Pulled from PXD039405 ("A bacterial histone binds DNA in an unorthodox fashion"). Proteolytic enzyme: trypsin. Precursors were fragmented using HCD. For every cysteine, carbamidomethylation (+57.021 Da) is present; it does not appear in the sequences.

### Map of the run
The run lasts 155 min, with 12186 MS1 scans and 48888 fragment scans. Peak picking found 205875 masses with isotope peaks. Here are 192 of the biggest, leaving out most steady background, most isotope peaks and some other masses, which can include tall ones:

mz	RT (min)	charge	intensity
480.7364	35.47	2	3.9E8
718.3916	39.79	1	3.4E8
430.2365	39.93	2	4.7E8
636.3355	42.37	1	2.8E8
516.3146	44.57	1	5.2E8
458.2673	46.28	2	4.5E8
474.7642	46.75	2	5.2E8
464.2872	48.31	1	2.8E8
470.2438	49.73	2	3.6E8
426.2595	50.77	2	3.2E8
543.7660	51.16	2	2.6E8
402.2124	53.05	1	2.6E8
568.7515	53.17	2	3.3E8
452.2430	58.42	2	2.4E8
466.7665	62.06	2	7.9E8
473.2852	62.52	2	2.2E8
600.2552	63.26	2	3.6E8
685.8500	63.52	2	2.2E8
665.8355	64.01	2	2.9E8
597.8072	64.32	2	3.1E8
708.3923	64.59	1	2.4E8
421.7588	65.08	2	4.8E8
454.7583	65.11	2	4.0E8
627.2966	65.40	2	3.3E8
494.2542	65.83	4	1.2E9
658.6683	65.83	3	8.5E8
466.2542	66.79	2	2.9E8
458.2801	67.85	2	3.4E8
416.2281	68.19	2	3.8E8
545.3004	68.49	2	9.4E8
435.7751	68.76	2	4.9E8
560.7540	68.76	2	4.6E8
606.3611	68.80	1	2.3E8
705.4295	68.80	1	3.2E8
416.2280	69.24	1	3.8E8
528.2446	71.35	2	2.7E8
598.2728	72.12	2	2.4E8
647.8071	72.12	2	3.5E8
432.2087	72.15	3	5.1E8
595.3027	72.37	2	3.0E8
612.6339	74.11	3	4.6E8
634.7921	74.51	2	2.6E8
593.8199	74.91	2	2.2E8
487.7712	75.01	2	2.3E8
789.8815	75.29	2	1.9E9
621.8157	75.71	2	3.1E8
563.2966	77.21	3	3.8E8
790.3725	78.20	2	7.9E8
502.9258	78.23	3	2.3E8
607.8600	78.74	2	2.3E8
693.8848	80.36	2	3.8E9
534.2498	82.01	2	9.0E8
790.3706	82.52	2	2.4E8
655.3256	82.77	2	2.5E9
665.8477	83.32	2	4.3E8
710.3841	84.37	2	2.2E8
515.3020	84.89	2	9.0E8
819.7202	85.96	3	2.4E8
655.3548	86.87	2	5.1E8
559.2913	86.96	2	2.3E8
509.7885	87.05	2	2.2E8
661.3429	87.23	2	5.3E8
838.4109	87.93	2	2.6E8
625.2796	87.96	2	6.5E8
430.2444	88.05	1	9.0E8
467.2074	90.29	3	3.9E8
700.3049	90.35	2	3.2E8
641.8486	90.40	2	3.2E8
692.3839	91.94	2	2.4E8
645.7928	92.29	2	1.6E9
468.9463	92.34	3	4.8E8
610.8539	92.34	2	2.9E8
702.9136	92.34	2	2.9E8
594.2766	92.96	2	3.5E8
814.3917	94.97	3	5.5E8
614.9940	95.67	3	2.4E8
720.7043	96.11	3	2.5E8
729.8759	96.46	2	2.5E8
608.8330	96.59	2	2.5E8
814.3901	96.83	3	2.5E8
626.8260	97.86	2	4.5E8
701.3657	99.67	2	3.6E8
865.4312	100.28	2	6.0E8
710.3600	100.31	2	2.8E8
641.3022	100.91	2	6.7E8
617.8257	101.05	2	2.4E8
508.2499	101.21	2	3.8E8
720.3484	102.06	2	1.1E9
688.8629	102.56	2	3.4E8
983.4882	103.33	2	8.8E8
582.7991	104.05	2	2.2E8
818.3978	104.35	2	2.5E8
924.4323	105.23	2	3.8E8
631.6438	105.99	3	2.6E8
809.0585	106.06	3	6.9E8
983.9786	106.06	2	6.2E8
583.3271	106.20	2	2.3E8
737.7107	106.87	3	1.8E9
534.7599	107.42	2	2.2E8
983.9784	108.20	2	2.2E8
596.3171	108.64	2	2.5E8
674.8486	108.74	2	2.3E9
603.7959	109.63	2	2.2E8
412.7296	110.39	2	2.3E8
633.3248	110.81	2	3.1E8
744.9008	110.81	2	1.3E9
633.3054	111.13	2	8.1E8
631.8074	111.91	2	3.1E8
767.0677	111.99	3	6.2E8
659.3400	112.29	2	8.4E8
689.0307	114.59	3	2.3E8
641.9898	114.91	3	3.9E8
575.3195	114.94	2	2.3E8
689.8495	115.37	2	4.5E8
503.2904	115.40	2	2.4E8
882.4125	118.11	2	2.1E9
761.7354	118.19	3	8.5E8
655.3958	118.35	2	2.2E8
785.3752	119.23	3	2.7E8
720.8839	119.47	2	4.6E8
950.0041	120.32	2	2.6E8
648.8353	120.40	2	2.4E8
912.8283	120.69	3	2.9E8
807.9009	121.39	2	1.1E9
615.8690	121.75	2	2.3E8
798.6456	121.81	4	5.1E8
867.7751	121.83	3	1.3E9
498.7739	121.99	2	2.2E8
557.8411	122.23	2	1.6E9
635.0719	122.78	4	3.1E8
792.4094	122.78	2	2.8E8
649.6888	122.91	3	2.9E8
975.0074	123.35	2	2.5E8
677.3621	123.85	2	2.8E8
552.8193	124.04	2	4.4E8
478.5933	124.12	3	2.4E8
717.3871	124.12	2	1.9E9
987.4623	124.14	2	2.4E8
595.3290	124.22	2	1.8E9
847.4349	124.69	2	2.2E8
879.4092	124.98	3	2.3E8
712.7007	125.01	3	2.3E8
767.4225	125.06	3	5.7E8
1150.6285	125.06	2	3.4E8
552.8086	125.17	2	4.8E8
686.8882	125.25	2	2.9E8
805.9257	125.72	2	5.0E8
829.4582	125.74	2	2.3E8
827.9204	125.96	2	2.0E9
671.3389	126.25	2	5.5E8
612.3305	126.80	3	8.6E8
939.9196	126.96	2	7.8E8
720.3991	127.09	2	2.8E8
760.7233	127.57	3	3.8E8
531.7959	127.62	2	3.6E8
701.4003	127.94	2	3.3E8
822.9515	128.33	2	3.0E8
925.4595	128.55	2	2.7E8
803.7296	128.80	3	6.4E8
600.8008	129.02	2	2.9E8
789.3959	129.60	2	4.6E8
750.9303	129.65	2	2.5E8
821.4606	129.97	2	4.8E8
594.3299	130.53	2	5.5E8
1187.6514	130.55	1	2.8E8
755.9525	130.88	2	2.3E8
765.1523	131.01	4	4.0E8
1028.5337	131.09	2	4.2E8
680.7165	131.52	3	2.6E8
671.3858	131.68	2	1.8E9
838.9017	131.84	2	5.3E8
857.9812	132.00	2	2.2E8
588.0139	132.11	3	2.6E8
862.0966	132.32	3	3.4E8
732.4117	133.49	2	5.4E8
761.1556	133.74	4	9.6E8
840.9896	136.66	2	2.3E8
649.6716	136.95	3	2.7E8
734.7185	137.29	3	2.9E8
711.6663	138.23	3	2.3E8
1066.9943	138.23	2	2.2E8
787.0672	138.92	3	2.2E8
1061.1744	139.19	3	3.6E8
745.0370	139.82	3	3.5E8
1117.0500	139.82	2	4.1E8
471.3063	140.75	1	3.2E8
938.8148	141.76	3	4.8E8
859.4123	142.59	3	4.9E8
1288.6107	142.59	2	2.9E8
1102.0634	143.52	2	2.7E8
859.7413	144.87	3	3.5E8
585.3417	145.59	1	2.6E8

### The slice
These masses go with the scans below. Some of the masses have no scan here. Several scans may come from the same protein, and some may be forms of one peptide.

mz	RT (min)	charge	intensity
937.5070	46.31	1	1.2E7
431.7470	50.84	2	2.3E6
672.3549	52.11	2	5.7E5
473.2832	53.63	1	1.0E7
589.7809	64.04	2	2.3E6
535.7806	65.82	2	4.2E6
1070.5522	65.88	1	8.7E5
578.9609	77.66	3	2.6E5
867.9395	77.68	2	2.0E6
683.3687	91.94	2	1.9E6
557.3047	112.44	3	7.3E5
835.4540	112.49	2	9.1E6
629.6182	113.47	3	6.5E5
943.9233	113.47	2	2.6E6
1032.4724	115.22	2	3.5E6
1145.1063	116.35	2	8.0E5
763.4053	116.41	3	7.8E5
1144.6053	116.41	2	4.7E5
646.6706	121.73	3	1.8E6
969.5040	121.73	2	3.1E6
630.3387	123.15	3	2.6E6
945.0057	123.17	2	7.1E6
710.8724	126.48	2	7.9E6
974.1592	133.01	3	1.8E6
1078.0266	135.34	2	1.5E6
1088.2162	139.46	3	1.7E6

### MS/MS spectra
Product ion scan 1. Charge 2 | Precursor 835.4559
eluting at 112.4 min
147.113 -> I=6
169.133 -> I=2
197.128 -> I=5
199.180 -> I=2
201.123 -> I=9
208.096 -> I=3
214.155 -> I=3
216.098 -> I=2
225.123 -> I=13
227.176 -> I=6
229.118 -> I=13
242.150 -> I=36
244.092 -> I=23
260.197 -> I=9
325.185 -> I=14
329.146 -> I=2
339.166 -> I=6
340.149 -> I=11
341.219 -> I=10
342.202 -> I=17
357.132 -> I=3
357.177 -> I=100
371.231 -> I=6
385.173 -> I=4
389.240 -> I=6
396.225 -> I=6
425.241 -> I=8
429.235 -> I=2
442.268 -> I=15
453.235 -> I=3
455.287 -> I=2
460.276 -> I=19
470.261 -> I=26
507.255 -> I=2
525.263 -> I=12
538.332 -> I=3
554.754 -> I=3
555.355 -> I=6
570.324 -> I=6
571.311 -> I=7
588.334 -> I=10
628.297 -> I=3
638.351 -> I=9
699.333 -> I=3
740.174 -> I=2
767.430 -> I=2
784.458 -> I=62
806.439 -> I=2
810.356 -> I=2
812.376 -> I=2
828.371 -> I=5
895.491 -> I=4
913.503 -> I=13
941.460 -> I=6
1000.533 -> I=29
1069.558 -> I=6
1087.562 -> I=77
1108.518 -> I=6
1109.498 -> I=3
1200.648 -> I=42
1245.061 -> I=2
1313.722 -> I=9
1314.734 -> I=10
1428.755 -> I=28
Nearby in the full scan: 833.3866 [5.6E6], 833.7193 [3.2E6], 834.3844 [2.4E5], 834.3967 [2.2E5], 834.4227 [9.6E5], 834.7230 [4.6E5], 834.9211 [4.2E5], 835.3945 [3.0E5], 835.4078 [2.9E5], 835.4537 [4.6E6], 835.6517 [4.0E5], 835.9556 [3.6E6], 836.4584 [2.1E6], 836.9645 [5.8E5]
Candidate: LQDLLSSEPVQAELK
Match probability: 0.99
Protein: CUB domain-containing protein (Bd1137, Q6MNU6)
Annotated peaks:
- b3, 357.177
- y10, 1087.562
- y7, 784.458
- y11, 1200.648
- b2, 242.150
- y9, 1000.533
- y13, 1428.755
- b4, 470.261
- int QD, 244.092
- y4, 460.276
- int DLL, 342.202
- y4-H2O, 442.268
- int PVQ, 325.185
- b2-NH3, 225.123
- int DL, 229.118
- y8, 913.503
- int PVQAE, 525.263
- b3-NH3, 340.149
- y5, 588.334
- y12 iso1, 1314.734
- y12, 1313.722
- int LS, 201.123
- y2, 260.197
- int PVQAEL, 638.351
- y5-NH3, 571.311
- y3, 389.240
- int LL, 227.176
- y3-H2O, 371.231
- b3-H2O, 339.166
- y10-H2O, 1069.558
- y5-H2O, 570.324
- int PVQA, 396.225
- y1, 147.113
- int PV, 197.128
- y8-H2O, 895.491
- a2, 214.155
- b4-NH3, 453.235
- y7-NH3, 767.430
- int LL-CO, 199.180
- int PV-CO, 169.133
- int QD-CO, 216.098
- int DLLS, 429.235
- int QAE, 329.146

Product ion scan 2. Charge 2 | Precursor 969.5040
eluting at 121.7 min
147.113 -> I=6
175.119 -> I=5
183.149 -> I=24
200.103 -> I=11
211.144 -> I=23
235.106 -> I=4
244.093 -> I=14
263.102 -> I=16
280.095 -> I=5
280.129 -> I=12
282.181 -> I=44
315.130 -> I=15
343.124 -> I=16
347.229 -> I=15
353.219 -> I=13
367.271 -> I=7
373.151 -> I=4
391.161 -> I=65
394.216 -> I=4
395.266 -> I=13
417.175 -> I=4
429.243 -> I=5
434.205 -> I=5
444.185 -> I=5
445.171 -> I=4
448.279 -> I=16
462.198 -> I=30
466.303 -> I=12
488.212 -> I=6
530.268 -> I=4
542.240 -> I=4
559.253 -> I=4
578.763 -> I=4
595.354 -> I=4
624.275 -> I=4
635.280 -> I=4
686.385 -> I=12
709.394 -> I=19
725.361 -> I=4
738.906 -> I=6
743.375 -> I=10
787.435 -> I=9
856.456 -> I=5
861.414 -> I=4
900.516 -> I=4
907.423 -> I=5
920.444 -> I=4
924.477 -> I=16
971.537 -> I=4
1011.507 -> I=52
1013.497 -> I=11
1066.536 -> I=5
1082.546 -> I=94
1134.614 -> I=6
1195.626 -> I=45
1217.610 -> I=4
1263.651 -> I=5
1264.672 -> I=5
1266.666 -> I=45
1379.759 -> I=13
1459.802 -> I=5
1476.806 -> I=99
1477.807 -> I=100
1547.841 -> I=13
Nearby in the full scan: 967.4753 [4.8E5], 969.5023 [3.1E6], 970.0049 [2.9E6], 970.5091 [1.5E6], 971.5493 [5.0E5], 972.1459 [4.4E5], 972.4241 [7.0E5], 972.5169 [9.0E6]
Candidate: FDQAPLAIASSQNFTSIK
Match probability: 0.99
Protein: CUB domain-containing protein (Bd1137, Q6MNU6)
Annotated peaks:
- y14 iso1, 1477.807
- y14, 1476.806
- y10, 1082.546
- b3, 391.161
- y9, 1011.507
- y12, 1266.666
- y11, 1195.626
- int APL, 282.181
- b4, 462.198
- int PL-CO, 183.149
- int PL, 211.144
- y6, 709.394
- y4, 448.279
- y8, 924.477
- b2, 263.102
- int DQA, 315.130
- y3, 347.229
- int DQ, 244.093
- y15, 1547.841
- int PLAI, 395.266
- y13, 1379.759
- int APLA, 353.219
- int PLAIA, 466.303
- int QA, 200.103
- b7, 743.375
- y1, 147.113
- y14++, 738.906
- a4, 434.205
- b8, 856.456
- b4-H2O, 444.185
- a2, 235.106
- int SSQN, 417.175
- b3-H2O, 373.151
- b4-NH3, 445.171
- b5, 559.253
- b7-H2O, 725.361

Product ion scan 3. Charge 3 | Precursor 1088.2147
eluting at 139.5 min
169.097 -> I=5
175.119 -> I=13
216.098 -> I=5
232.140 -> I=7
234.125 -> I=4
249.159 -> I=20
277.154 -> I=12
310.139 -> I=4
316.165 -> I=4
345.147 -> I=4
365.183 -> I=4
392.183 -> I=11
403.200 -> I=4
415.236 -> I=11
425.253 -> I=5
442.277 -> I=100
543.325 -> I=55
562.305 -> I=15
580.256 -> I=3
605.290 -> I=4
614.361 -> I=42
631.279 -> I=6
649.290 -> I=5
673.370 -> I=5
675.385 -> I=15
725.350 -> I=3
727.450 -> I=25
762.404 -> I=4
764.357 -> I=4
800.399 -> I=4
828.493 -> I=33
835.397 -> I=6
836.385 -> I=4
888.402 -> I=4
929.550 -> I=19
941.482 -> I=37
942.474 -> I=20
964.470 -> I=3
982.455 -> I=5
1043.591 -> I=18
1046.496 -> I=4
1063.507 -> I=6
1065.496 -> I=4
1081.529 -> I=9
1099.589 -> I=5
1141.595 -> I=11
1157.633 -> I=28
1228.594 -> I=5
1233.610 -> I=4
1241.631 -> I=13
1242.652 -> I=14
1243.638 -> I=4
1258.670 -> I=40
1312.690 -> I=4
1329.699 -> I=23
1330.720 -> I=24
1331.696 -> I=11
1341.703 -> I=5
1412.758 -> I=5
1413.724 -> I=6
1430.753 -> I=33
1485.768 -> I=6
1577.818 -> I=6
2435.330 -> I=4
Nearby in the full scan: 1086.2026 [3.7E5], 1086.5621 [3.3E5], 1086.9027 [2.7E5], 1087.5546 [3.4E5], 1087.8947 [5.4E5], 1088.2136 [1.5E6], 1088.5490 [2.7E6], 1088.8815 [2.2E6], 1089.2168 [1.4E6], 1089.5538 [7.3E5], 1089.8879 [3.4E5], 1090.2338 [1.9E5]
Candidate: YLDSTSPAFVFITENFTATNNTTLATPGIR
Match probability: 0.99
Protein: CUB domain-containing protein (Bd1137, Q6MNU6)
Annotated peaks:
- y4, 442.277
- y5, 543.325
- y6, 614.361
- y12, 1258.670
- y14, 1430.753
- y8, 828.493
- y11, 1157.633
- y7, 727.450
- y13, 1329.699
- a2, 249.159
- y9, 929.550
- y10, 1043.591
- int PAFVF, 562.305
- int PAFVFI, 675.385
- y12-NH3, 1241.631
- y1, 175.119
- b2, 277.154
- int PAFV, 415.236
- b3, 392.183
- b10, 1081.529
- b8, 835.397
- y14-NH3, 1413.724
- b10-H2O, 1063.507
- y15, 1577.818
- b9, 982.455
- b6-H2O, 649.290
- y14-H2O, 1412.758
- y4-NH3, 425.253
- int TN, 216.098
- b11, 1228.594
- int PA, 169.097
- y13-NH3, 1312.690
- int PAF, 316.165
- b7, 764.357
- int SPAF, 403.200
- b5, 580.256

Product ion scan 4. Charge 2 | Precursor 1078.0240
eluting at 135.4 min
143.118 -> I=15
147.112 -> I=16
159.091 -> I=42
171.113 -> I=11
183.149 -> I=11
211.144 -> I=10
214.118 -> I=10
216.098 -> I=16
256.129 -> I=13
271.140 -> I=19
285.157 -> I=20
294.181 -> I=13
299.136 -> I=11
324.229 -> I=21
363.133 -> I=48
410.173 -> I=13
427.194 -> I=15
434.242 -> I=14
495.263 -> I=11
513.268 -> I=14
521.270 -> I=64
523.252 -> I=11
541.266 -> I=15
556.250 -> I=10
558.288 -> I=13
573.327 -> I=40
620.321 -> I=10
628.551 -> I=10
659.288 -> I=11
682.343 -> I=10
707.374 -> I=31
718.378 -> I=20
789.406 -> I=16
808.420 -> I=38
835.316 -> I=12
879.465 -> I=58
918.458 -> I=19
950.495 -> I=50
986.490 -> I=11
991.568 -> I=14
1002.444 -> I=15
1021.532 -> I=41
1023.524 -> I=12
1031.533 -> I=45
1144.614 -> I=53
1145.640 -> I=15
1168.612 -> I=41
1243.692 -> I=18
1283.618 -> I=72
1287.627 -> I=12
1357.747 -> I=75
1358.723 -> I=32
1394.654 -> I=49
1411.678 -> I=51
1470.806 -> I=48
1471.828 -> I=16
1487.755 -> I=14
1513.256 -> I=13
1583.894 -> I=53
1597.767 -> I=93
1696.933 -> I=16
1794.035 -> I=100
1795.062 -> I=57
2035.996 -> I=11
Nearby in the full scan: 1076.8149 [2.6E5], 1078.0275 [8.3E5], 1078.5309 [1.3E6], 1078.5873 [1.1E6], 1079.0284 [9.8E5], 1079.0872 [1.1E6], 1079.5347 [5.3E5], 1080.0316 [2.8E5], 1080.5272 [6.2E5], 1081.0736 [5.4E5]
Candidate: SSVNGLWQDFAAATSVSWTK
Match probability: 0.99
Protein: CUB domain-containing protein (Bd1137, Q6MNU6)
Annotated peaks:
- y14, 1597.767
- y12, 1283.618
- y4, 521.270
- y8, 879.465
- y13, 1411.678
- y9, 950.495
- y13-NH3, 1394.654
- imm. W, 159.091
- y11, 1168.612
- y10, 1021.532
- y7, 808.420
- y6, 707.374
- int NGL, 285.157
- int VNG, 271.140
- y1, 147.112
- int GL-CO, 143.118
- b5-H2O, 427.194
- b6-NH3, 541.266
- y3, 434.242
- b6, 558.288
- b3-H2O, 256.129
- int GL, 171.113
- int VN, 214.118

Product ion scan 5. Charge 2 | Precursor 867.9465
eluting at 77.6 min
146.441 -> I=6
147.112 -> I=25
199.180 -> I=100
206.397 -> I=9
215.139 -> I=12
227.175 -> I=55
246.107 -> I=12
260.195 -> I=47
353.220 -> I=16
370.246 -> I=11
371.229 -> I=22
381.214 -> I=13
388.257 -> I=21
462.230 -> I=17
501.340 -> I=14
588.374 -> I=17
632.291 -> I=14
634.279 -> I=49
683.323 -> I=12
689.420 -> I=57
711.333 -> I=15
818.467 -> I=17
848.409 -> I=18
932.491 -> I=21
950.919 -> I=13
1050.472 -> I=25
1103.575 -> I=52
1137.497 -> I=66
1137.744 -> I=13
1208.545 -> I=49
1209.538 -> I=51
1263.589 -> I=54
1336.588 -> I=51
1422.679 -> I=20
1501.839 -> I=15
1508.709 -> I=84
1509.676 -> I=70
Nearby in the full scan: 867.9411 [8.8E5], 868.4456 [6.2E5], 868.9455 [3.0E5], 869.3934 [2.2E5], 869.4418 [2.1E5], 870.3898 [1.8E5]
Candidate: LISGTCGNNETSLQIK
Match probability: 0.90
Protein: CUB domain-containing protein (Bd1137, Q6MNU6)
Annotated peaks:
- a2, 199.180
- y14, 1508.709
- y6, 689.420
- b2, 227.175
- y11, 1263.589
- y10, 1103.575
- y2, 260.195
- y1, 147.112
- b4, 371.229
- y8, 932.491
- y3, 388.257
- y5, 588.374
- y7, 818.467
- b4-H2O, 353.220
- y13++, 711.333
- y4, 501.340
- y11++, 632.291
- int SGT, 246.107
- y3-H2O, 370.246

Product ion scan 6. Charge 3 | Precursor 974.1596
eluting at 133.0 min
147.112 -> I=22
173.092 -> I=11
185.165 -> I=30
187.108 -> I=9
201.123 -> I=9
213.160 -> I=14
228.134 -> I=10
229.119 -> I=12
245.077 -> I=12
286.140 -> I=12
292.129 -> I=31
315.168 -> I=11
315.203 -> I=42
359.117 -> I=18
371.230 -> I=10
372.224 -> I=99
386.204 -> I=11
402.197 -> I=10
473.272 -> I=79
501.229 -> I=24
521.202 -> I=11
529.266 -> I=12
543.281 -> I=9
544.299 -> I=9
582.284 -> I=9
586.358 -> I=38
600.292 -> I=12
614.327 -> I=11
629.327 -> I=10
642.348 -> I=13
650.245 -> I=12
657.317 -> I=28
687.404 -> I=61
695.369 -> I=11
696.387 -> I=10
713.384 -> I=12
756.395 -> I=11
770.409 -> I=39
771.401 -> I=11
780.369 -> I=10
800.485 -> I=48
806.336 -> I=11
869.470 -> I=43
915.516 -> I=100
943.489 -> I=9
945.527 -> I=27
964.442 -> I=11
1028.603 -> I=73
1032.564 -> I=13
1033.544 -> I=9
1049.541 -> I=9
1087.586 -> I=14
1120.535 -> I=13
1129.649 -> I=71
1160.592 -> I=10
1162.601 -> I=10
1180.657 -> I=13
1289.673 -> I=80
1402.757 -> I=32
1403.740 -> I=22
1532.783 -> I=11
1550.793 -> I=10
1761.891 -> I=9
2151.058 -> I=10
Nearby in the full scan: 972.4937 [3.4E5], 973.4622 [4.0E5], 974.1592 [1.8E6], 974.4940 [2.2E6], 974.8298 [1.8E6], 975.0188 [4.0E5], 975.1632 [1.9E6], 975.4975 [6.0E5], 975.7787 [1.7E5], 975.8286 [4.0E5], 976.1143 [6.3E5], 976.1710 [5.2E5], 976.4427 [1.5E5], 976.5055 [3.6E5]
Candidate: IVDSGGLAGVYQNDELCTLDLTLTGPAK
Match probability: 0.99
Protein: CUB domain-containing protein (Bd1137, Q6MNU6)
Annotated peaks:
- y9, 915.516
- y4, 372.224
- y12, 1289.673
- y5, 473.272
- y10, 1028.603
- y11, 1129.649
- y7, 687.404
- y8, 800.485
- b10, 869.470
- y3, 315.203
- b9, 770.409
- y6, 586.358
- y13, 1402.757
- int YQ, 292.129
- a2, 185.165
- y1, 147.112
- int NDE, 359.117
- b2, 213.160
- b7, 642.348
- b8, 713.384
- int DE, 245.077
- int LD, 229.119
- b6, 529.266
- b8-H2O, 695.369
- int SGGL, 315.168
- int YQND, 521.202
- y5-H2O++, 228.134
- b12, 1160.592
- y19, 2151.058
- y2-NH3, 201.123

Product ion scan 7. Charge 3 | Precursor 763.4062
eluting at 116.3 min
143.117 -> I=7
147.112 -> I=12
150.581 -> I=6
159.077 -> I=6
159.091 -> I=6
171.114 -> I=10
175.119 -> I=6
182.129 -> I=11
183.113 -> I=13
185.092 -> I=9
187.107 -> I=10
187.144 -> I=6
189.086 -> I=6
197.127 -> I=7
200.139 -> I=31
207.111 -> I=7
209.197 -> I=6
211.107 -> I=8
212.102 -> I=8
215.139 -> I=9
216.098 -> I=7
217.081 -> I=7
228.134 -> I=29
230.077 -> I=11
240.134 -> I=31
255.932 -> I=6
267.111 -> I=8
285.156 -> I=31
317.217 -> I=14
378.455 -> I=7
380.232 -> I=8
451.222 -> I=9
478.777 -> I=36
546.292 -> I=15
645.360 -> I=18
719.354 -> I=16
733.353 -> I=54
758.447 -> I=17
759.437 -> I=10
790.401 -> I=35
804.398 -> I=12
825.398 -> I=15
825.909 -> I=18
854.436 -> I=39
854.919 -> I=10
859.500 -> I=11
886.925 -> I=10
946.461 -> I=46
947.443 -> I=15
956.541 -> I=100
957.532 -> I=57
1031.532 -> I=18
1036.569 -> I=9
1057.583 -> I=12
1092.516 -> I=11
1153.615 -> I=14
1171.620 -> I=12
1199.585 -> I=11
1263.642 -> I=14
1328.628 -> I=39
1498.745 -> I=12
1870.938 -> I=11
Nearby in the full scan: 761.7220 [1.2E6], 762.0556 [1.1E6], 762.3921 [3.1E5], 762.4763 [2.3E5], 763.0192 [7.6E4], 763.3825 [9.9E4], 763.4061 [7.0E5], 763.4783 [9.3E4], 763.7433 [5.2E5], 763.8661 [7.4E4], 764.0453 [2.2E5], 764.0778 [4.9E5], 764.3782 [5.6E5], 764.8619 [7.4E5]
Candidate: GTVSSEQTTILNTPTLVNDGIK
Match probability: 0.90
Protein: CUB domain-containing protein (Bd1137, Q6MNU6)
Annotated peaks:
- y9, 956.541
- y9++, 478.777
- b3-H2O, 240.134
- y6, 645.360
- y7, 758.447
- y5, 546.292
- y3, 317.217
- y11-H2O, 1153.615
- y1, 147.112
- y11, 1171.620
- y10, 1057.583
- y8, 859.500
- b2, 159.077

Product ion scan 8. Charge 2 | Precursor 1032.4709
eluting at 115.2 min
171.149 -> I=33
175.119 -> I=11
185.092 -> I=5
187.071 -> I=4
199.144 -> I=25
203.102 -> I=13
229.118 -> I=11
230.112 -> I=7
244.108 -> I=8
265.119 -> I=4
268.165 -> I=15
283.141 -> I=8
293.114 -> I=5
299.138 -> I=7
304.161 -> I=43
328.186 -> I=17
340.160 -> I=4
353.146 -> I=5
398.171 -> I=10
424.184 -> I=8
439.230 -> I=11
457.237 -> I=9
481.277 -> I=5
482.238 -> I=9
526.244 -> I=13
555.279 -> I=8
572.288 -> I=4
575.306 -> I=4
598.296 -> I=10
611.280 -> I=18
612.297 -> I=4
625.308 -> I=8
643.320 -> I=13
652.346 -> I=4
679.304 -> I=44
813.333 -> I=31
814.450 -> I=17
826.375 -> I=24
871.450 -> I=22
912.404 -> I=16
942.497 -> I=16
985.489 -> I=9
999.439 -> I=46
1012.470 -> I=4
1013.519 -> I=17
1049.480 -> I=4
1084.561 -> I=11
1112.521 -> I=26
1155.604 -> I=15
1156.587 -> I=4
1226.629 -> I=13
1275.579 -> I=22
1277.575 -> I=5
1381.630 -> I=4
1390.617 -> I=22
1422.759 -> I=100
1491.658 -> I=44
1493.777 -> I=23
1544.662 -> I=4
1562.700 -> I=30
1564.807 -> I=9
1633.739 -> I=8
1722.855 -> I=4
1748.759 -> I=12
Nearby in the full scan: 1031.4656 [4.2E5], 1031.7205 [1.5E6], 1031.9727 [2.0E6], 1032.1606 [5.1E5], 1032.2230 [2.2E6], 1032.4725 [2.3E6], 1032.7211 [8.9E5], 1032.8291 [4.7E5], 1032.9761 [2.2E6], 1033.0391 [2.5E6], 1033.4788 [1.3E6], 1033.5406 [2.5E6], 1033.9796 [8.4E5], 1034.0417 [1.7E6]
Candidate: TTIDAATDYLSVSDESGYR
Match probability: 0.99
Protein: CUB domain-containing protein (Bd1137, Q6MNU6)
Annotated peaks:
- y9, 999.439
- y13, 1491.658
- y7, 813.333
- y14, 1562.700
- y10, 1112.521
- y12, 1390.617
- y11, 1275.579
- y5, 611.280
- y8, 912.404
- b2, 203.102
- y16, 1748.759
- y1, 175.119
- y4, 482.238
- y15, 1633.739
- b6-H2O, 555.279
- b2-H2O, 185.092
Likely also present: WGVSAAAPVAAAAAGPAAAVEEK, charge 2, m/z 1033.04; its peaks: b2 244.108, y5 575.306, b7 643.320, y9 871.450, y12 1084.561, y13 1155.604, y16 1422.759

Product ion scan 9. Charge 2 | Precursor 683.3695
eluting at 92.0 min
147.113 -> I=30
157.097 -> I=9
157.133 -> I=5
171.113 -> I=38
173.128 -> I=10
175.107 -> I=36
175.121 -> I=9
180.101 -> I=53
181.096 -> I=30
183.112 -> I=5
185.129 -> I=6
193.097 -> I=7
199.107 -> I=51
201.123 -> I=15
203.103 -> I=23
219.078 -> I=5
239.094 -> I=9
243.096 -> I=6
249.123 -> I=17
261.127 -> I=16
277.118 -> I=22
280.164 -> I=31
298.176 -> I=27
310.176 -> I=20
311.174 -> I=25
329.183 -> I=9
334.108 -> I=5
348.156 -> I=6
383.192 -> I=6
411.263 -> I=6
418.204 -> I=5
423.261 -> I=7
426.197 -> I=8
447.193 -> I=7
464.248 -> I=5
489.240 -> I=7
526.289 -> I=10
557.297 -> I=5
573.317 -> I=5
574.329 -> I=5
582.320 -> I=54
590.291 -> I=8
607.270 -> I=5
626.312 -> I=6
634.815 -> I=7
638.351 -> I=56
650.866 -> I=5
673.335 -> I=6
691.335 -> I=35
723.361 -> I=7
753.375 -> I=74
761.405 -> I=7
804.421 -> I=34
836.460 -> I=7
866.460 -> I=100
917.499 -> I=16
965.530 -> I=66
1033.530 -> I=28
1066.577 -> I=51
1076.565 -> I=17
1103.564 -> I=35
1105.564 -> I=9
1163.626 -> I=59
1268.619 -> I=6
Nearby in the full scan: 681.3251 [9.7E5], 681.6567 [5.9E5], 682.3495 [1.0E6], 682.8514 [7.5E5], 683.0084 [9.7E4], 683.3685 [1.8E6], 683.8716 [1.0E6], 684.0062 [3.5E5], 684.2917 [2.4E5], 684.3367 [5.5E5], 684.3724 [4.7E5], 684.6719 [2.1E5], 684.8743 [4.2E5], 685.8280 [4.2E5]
Candidate: TTPTVLDGGTLYK
Match probability: 0.99
Protein: CUB domain-containing protein (Bd1137, Q6MNU6)
Annotated peaks:
- y8, 866.460
- y7, 753.375
- y9, 965.530
- y11, 1163.626
- y6, 638.351
- y11++, 582.320
- int TP, 199.107
- y10, 1066.577
- int TP-CO, 171.113
- a2, 175.107
- int PTV-H2O, 280.164
- int TP-H2O, 181.096
- y1, 147.113
- int PTV, 298.176
- b2, 203.103
- y2, 310.176
- int TV, 201.123
- int TV-CO, 173.128
- int PTVLD, 526.289
- int GGTL, 329.183
- y3, 423.261
- int PTVL, 411.263
- b4-H2O, 383.192
- y11-H2O++, 573.317
- int TV-H2O, 183.112

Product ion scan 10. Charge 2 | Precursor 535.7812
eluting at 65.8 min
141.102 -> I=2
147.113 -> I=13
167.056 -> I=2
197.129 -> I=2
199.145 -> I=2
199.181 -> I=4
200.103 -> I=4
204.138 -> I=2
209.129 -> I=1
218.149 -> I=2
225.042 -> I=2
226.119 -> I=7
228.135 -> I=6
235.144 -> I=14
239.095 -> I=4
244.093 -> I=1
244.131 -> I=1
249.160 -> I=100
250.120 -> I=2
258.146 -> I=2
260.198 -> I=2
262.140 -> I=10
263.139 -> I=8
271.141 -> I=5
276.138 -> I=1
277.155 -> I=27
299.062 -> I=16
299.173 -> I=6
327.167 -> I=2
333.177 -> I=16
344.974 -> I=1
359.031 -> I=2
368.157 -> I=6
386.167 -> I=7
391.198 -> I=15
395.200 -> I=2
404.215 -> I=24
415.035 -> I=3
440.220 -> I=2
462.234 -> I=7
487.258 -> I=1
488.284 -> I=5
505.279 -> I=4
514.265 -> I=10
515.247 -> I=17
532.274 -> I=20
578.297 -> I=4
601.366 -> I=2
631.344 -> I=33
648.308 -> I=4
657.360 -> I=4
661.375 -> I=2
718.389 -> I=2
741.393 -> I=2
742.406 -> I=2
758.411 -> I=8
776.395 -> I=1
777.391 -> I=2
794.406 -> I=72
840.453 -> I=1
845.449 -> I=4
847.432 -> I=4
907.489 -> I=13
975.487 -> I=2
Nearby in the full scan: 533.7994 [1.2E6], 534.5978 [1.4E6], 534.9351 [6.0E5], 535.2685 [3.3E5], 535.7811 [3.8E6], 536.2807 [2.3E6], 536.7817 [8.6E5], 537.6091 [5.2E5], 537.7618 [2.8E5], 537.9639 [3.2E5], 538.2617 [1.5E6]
Candidate: YLYVQAADK
Match probability: 0.99
Protein: CUB domain-containing protein (Bd1137, Q6MNU6)
Annotated peaks:
- a2, 249.160
- y7, 794.406
- y6, 631.344
- b2, 277.155
- y4, 404.215
- y5, 532.274
- y5-NH3, 515.247
- y3, 333.177
- int YVQ, 391.198
- int YV-CO, 235.144
- y1, 147.113
- y8, 907.489
- y5-H2O, 514.265
- y2, 262.140
- int YV, 263.139
- int YVQA, 462.234
- int QAAD, 386.167
- int VQ, 228.135
- int VQA, 299.173
- int QAA, 271.141
- int QA, 200.103
- b3, 440.220
- y7-H2O, 776.395
- y2-H2O, 244.131

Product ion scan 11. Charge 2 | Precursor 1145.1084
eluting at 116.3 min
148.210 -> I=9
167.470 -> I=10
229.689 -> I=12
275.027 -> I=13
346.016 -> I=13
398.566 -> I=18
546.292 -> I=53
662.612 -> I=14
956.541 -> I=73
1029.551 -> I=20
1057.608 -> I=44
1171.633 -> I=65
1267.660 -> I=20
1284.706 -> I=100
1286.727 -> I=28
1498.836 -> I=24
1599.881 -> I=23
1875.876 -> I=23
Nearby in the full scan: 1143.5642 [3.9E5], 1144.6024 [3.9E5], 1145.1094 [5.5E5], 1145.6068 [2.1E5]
Candidate: GTVSSEQTTILNTPTLVNDGIK picked at isotope +1
Match probability: 0.90
Protein: CUB domain-containing protein (Bd1137, Q6MNU6)
Annotated peaks:
- y12, 1284.706
- y9, 956.541
- y11, 1171.633
- y5, 546.292
- y10, 1057.608
- y14, 1498.836
- y15, 1599.881

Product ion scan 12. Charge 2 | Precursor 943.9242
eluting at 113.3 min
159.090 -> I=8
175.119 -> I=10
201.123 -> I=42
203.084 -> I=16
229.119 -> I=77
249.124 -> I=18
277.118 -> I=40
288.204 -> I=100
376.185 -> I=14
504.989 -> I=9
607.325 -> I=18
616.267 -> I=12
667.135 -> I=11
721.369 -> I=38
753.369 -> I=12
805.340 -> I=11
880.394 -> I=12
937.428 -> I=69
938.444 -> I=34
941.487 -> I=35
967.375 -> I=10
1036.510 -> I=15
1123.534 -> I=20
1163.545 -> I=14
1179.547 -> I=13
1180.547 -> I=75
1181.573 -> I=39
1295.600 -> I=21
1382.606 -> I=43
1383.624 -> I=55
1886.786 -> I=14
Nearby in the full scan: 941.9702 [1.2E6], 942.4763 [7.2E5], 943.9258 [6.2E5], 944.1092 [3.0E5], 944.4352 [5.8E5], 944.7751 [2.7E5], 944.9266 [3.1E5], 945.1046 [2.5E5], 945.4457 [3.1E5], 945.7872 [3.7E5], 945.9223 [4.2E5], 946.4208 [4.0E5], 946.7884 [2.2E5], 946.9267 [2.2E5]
Candidate: VEFESDGSVTDNGFDIR
Match probability: 0.99
Protein: CUB domain-containing protein (Bd1137, Q6MNU6)
Annotated peaks:
- y2, 288.204
- b2, 229.119
- y11, 1180.547
- y8, 937.428
- y13, 1382.606
- a2, 201.123
- int EF, 277.118
- y6, 721.369
- y12, 1295.600
- y10, 1123.534
- y5, 607.325
- int EF-CO, 249.124
- y9, 1036.510
- b3, 376.185
- y11-NH3, 1163.545
- y1, 175.119

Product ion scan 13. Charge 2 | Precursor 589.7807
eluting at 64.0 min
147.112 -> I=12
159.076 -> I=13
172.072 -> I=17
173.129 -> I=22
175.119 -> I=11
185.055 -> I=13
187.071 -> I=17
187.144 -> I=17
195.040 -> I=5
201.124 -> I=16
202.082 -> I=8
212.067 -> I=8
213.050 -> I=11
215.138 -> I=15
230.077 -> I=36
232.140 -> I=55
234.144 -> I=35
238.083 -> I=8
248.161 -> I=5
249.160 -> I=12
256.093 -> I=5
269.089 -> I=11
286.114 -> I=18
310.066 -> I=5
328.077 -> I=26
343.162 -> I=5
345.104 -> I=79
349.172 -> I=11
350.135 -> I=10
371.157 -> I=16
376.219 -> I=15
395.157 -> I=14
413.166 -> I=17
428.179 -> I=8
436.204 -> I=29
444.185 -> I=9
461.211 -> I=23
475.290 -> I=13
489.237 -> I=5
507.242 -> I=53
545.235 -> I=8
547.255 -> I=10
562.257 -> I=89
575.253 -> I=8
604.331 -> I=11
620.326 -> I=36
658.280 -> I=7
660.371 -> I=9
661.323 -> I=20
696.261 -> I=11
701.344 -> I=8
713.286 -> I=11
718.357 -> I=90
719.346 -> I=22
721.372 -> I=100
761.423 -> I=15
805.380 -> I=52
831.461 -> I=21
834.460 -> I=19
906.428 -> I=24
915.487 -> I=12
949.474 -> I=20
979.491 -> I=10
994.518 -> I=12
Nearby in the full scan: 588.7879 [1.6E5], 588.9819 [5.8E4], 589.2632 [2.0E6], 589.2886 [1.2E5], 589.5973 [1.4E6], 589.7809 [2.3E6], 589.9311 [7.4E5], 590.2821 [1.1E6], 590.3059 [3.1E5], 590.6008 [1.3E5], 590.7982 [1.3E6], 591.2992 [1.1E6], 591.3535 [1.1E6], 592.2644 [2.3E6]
Candidate: DNDITLASDSK
Match probability: 0.99
Protein: CUB domain-containing protein (Bd1137, Q6MNU6)
Annotated peaks:
- y7, 721.372
- b3, 345.104
- y5, 507.242
- y6, 620.326
- b2, 230.077
- y2, 234.144
- y4, 436.204
- b3-NH3, 328.077
- y9, 949.474
- y8, 834.460
- y1, 147.112
- b2-NH3, 213.050
- y3, 349.172
- a2, 202.082
- b2-H2O, 212.067
- int NDI, 343.162

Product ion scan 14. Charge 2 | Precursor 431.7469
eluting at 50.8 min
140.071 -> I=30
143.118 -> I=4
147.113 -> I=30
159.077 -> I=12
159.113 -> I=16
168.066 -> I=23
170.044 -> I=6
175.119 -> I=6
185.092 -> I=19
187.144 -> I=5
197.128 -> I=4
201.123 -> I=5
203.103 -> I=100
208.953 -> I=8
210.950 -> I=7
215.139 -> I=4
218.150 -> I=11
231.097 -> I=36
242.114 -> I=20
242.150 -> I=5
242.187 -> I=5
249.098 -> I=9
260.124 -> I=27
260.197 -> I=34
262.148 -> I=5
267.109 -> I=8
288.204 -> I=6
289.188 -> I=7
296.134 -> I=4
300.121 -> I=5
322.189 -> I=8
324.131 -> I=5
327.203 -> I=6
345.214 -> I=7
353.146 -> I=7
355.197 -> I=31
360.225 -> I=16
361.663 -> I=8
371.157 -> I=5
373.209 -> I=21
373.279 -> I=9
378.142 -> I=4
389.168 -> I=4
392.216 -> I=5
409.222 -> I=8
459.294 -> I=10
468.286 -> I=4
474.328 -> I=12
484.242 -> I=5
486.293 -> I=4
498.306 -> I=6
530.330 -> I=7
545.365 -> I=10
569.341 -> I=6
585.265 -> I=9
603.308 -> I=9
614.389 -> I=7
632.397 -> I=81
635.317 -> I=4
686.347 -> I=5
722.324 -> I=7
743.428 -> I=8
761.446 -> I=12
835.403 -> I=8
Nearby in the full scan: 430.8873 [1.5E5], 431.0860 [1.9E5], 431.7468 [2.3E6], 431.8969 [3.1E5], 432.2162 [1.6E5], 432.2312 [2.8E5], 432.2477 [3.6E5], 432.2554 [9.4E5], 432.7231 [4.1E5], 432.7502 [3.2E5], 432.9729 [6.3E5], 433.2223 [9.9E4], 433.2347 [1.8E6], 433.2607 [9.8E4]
Candidate: TESATILK
Match probability: 0.99
Protein: CUB domain-containing protein (Bd1137, Q6MNU6)
Annotated peaks:
- a2, 203.103
- y6, 632.397
- b2, 231.097
- y2, 260.197
- y1, 147.113
- int SAT, 260.124
- int SATI, 373.209
- int SAT-H2O, 242.114
- y4, 474.328
- y7, 761.446
- int SA, 159.077
- y5, 545.365
- y3, 373.279
- y7-H2O, 743.428
- y6-H2O, 614.389
- b4-H2O, 371.157
- int TI-CO, 187.144
- y2-H2O, 242.187
- b3-H2O, 300.121
- int TI, 215.139
- b4, 389.168
- int TI-H2O, 197.128
Likely also present: LAHSPEEAVAAAK, charge 3, m/z 431.90; its peaks: y2 218.150, y3 289.188, b3 322.189, y4 360.225, b4 409.222, y5 459.294, y6 530.330, b6 635.317

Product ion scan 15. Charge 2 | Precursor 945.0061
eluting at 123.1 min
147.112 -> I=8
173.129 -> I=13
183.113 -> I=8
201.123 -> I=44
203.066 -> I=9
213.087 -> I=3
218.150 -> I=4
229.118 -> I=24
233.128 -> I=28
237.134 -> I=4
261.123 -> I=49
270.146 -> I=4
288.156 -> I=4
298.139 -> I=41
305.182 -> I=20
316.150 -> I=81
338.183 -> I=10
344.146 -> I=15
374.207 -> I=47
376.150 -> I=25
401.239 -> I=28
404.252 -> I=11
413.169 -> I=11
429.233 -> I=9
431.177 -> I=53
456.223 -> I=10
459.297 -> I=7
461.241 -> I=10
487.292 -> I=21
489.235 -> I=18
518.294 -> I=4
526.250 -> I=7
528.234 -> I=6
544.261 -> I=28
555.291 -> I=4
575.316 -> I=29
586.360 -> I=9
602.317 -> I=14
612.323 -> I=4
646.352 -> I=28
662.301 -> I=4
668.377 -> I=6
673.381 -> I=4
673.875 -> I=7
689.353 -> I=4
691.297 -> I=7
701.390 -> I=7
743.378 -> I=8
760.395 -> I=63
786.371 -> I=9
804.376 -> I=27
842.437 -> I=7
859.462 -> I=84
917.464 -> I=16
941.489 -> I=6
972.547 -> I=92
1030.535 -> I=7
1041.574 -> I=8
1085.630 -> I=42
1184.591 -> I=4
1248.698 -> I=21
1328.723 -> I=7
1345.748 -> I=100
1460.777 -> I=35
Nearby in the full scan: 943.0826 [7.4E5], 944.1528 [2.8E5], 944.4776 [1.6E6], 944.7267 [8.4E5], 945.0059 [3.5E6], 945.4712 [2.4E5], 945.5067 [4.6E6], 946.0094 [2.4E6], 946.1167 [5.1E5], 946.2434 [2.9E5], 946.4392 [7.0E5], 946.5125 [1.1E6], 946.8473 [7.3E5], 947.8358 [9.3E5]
Candidate: ISDIDPYIIVNAGNVSAK
Match probability: 0.99
Protein: CUB domain-containing protein (Bd1137, Q6MNU6)
Annotated peaks:
- y13, 1345.748
- y10, 972.547
- y9, 859.462
- b3, 316.150
- y8, 760.395
- int SDID, 431.177
- int PY, 261.123
- int PYI, 374.207
- b2, 201.123
- y11, 1085.630
- b3-H2O, 298.139
- y14, 1460.777
- y6, 575.316
- a4, 401.239
- y7, 646.352
- int PY-CO, 233.128
- b5, 544.261
- b7, 804.376
- int DPY, 376.150
- int DI, 229.118
- int PYII, 487.292
- y12, 1248.698
- y3, 305.182
- int IDPY, 489.235
- b8, 917.464
- int DID, 344.146
- a2, 173.129
- y4, 404.252
- int PYIIV, 586.360
- b4, 429.233
- b7-H2O, 786.371
- int SD, 203.066
- b2-H2O, 183.113
- y1, 147.112
- b9, 1030.535
- y13-NH3, 1328.723
- b5-H2O, 526.250
- y9-NH3, 842.437
- y2, 218.150
- y5, 518.294
- a3, 288.156
- y13++, 673.381
- int DP, 213.087

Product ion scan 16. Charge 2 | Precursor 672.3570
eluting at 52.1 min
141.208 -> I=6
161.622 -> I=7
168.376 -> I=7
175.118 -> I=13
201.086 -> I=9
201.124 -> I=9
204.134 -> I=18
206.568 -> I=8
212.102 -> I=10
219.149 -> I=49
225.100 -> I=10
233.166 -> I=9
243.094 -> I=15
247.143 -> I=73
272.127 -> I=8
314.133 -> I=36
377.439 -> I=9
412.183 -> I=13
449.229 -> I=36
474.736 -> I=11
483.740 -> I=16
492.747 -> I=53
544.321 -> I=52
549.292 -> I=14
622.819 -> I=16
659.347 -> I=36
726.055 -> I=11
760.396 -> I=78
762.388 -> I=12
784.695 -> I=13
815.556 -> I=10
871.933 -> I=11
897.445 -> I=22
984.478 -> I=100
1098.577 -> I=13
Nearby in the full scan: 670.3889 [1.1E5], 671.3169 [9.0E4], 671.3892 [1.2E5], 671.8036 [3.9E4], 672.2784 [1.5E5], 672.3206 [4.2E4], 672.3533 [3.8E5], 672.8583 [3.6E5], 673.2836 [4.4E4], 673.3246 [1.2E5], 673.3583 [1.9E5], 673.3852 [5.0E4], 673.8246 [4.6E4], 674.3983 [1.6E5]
Candidate: VFISHTDQAAVR
Match probability: 0.99
Protein: CUB domain-containing protein (Bd1137, Q6MNU6)
Annotated peaks:
- y9, 984.478
- y7, 760.396
- b2, 247.143
- y9++, 492.747
- y5, 544.321
- a2, 219.149
- y8++, 449.229
- y6, 659.347
- y8, 897.445
- y11++, 622.819
- y9-H2O++, 483.740
- y10++, 549.292
- y1, 175.118
- int SH, 225.100
- int IS, 201.124

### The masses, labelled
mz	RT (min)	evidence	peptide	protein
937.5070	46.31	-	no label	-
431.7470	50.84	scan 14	TESATILK	CUB domain-containing protein (Q6MNU6)
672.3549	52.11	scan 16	VFISHTDQAAVR	CUB domain-containing protein (Q6MNU6)
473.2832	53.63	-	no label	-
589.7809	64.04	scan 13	DNDITLASDSK	CUB domain-containing protein (Q6MNU6)
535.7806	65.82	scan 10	YLYVQAADK	CUB domain-containing protein (Q6MNU6)
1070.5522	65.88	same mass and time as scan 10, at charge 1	YLYVQAADK	CUB domain-containing protein (Q6MNU6)
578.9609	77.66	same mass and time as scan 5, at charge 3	LISGTCGNNETSLQIK	CUB domain-containing protein (Q6MNU6)
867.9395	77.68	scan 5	LISGTCGNNETSLQIK	CUB domain-containing protein (Q6MNU6)
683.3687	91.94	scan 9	TTPTVLDGGTLYK	CUB domain-containing protein (Q6MNU6)
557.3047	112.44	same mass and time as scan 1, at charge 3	LQDLLSSEPVQAELK	CUB domain-containing protein (Q6MNU6)
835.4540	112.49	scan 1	LQDLLSSEPVQAELK	CUB domain-containing protein (Q6MNU6)
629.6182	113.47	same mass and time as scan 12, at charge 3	VEFESDGSVTDNGFDIR	CUB domain-containing protein (Q6MNU6)
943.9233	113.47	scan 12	VEFESDGSVTDNGFDIR	CUB domain-containing protein (Q6MNU6)
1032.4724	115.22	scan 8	TTIDAATDYLSVSDESGYR	CUB domain-containing protein (Q6MNU6)
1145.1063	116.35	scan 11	GTVSSEQTTILNTPTLVNDGIK picked at isotope +1	CUB domain-containing protein (Q6MNU6)
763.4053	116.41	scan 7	GTVSSEQTTILNTPTLVNDGIK	CUB domain-containing protein (Q6MNU6)
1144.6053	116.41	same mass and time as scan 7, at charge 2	GTVSSEQTTILNTPTLVNDGIK	CUB domain-containing protein (Q6MNU6)
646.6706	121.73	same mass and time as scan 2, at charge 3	FDQAPLAIASSQNFTSIK	CUB domain-containing protein (Q6MNU6)
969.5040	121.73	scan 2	FDQAPLAIASSQNFTSIK	CUB domain-containing protein (Q6MNU6)
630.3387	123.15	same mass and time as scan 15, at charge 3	ISDIDPYIIVNAGNVSAK	CUB domain-containing protein (Q6MNU6)
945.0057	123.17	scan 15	ISDIDPYIIVNAGNVSAK	CUB domain-containing protein (Q6MNU6)
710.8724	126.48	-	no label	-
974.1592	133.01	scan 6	IVDSGGLAGVYQNDELCTLDLTLTGPAK	CUB domain-containing protein (Q6MNU6)
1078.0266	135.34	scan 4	SSVNGLWQDFAAATSVSWTK	CUB domain-containing protein (Q6MNU6)
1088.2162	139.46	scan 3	YLDSTSPAFVFITENFTATNNTTLATPGIR	CUB domain-containing protein (Q6MNU6)

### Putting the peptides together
- Scans 1, 2, 3, 4, 5, 6, 7, 8, 9, 10, 11, 12, 13, 14, 15 and 16: 15 peptides of CUB domain-containing protein (Bd1137, Q6MNU6). These scans cover residues 30-78, 124-131, 168-206, 332-359, 404-420, 591-601, 770-789, 877-888, 1151-1169, 1186-1207, 1434-1446 and 1568-1585 of its 1625 residues.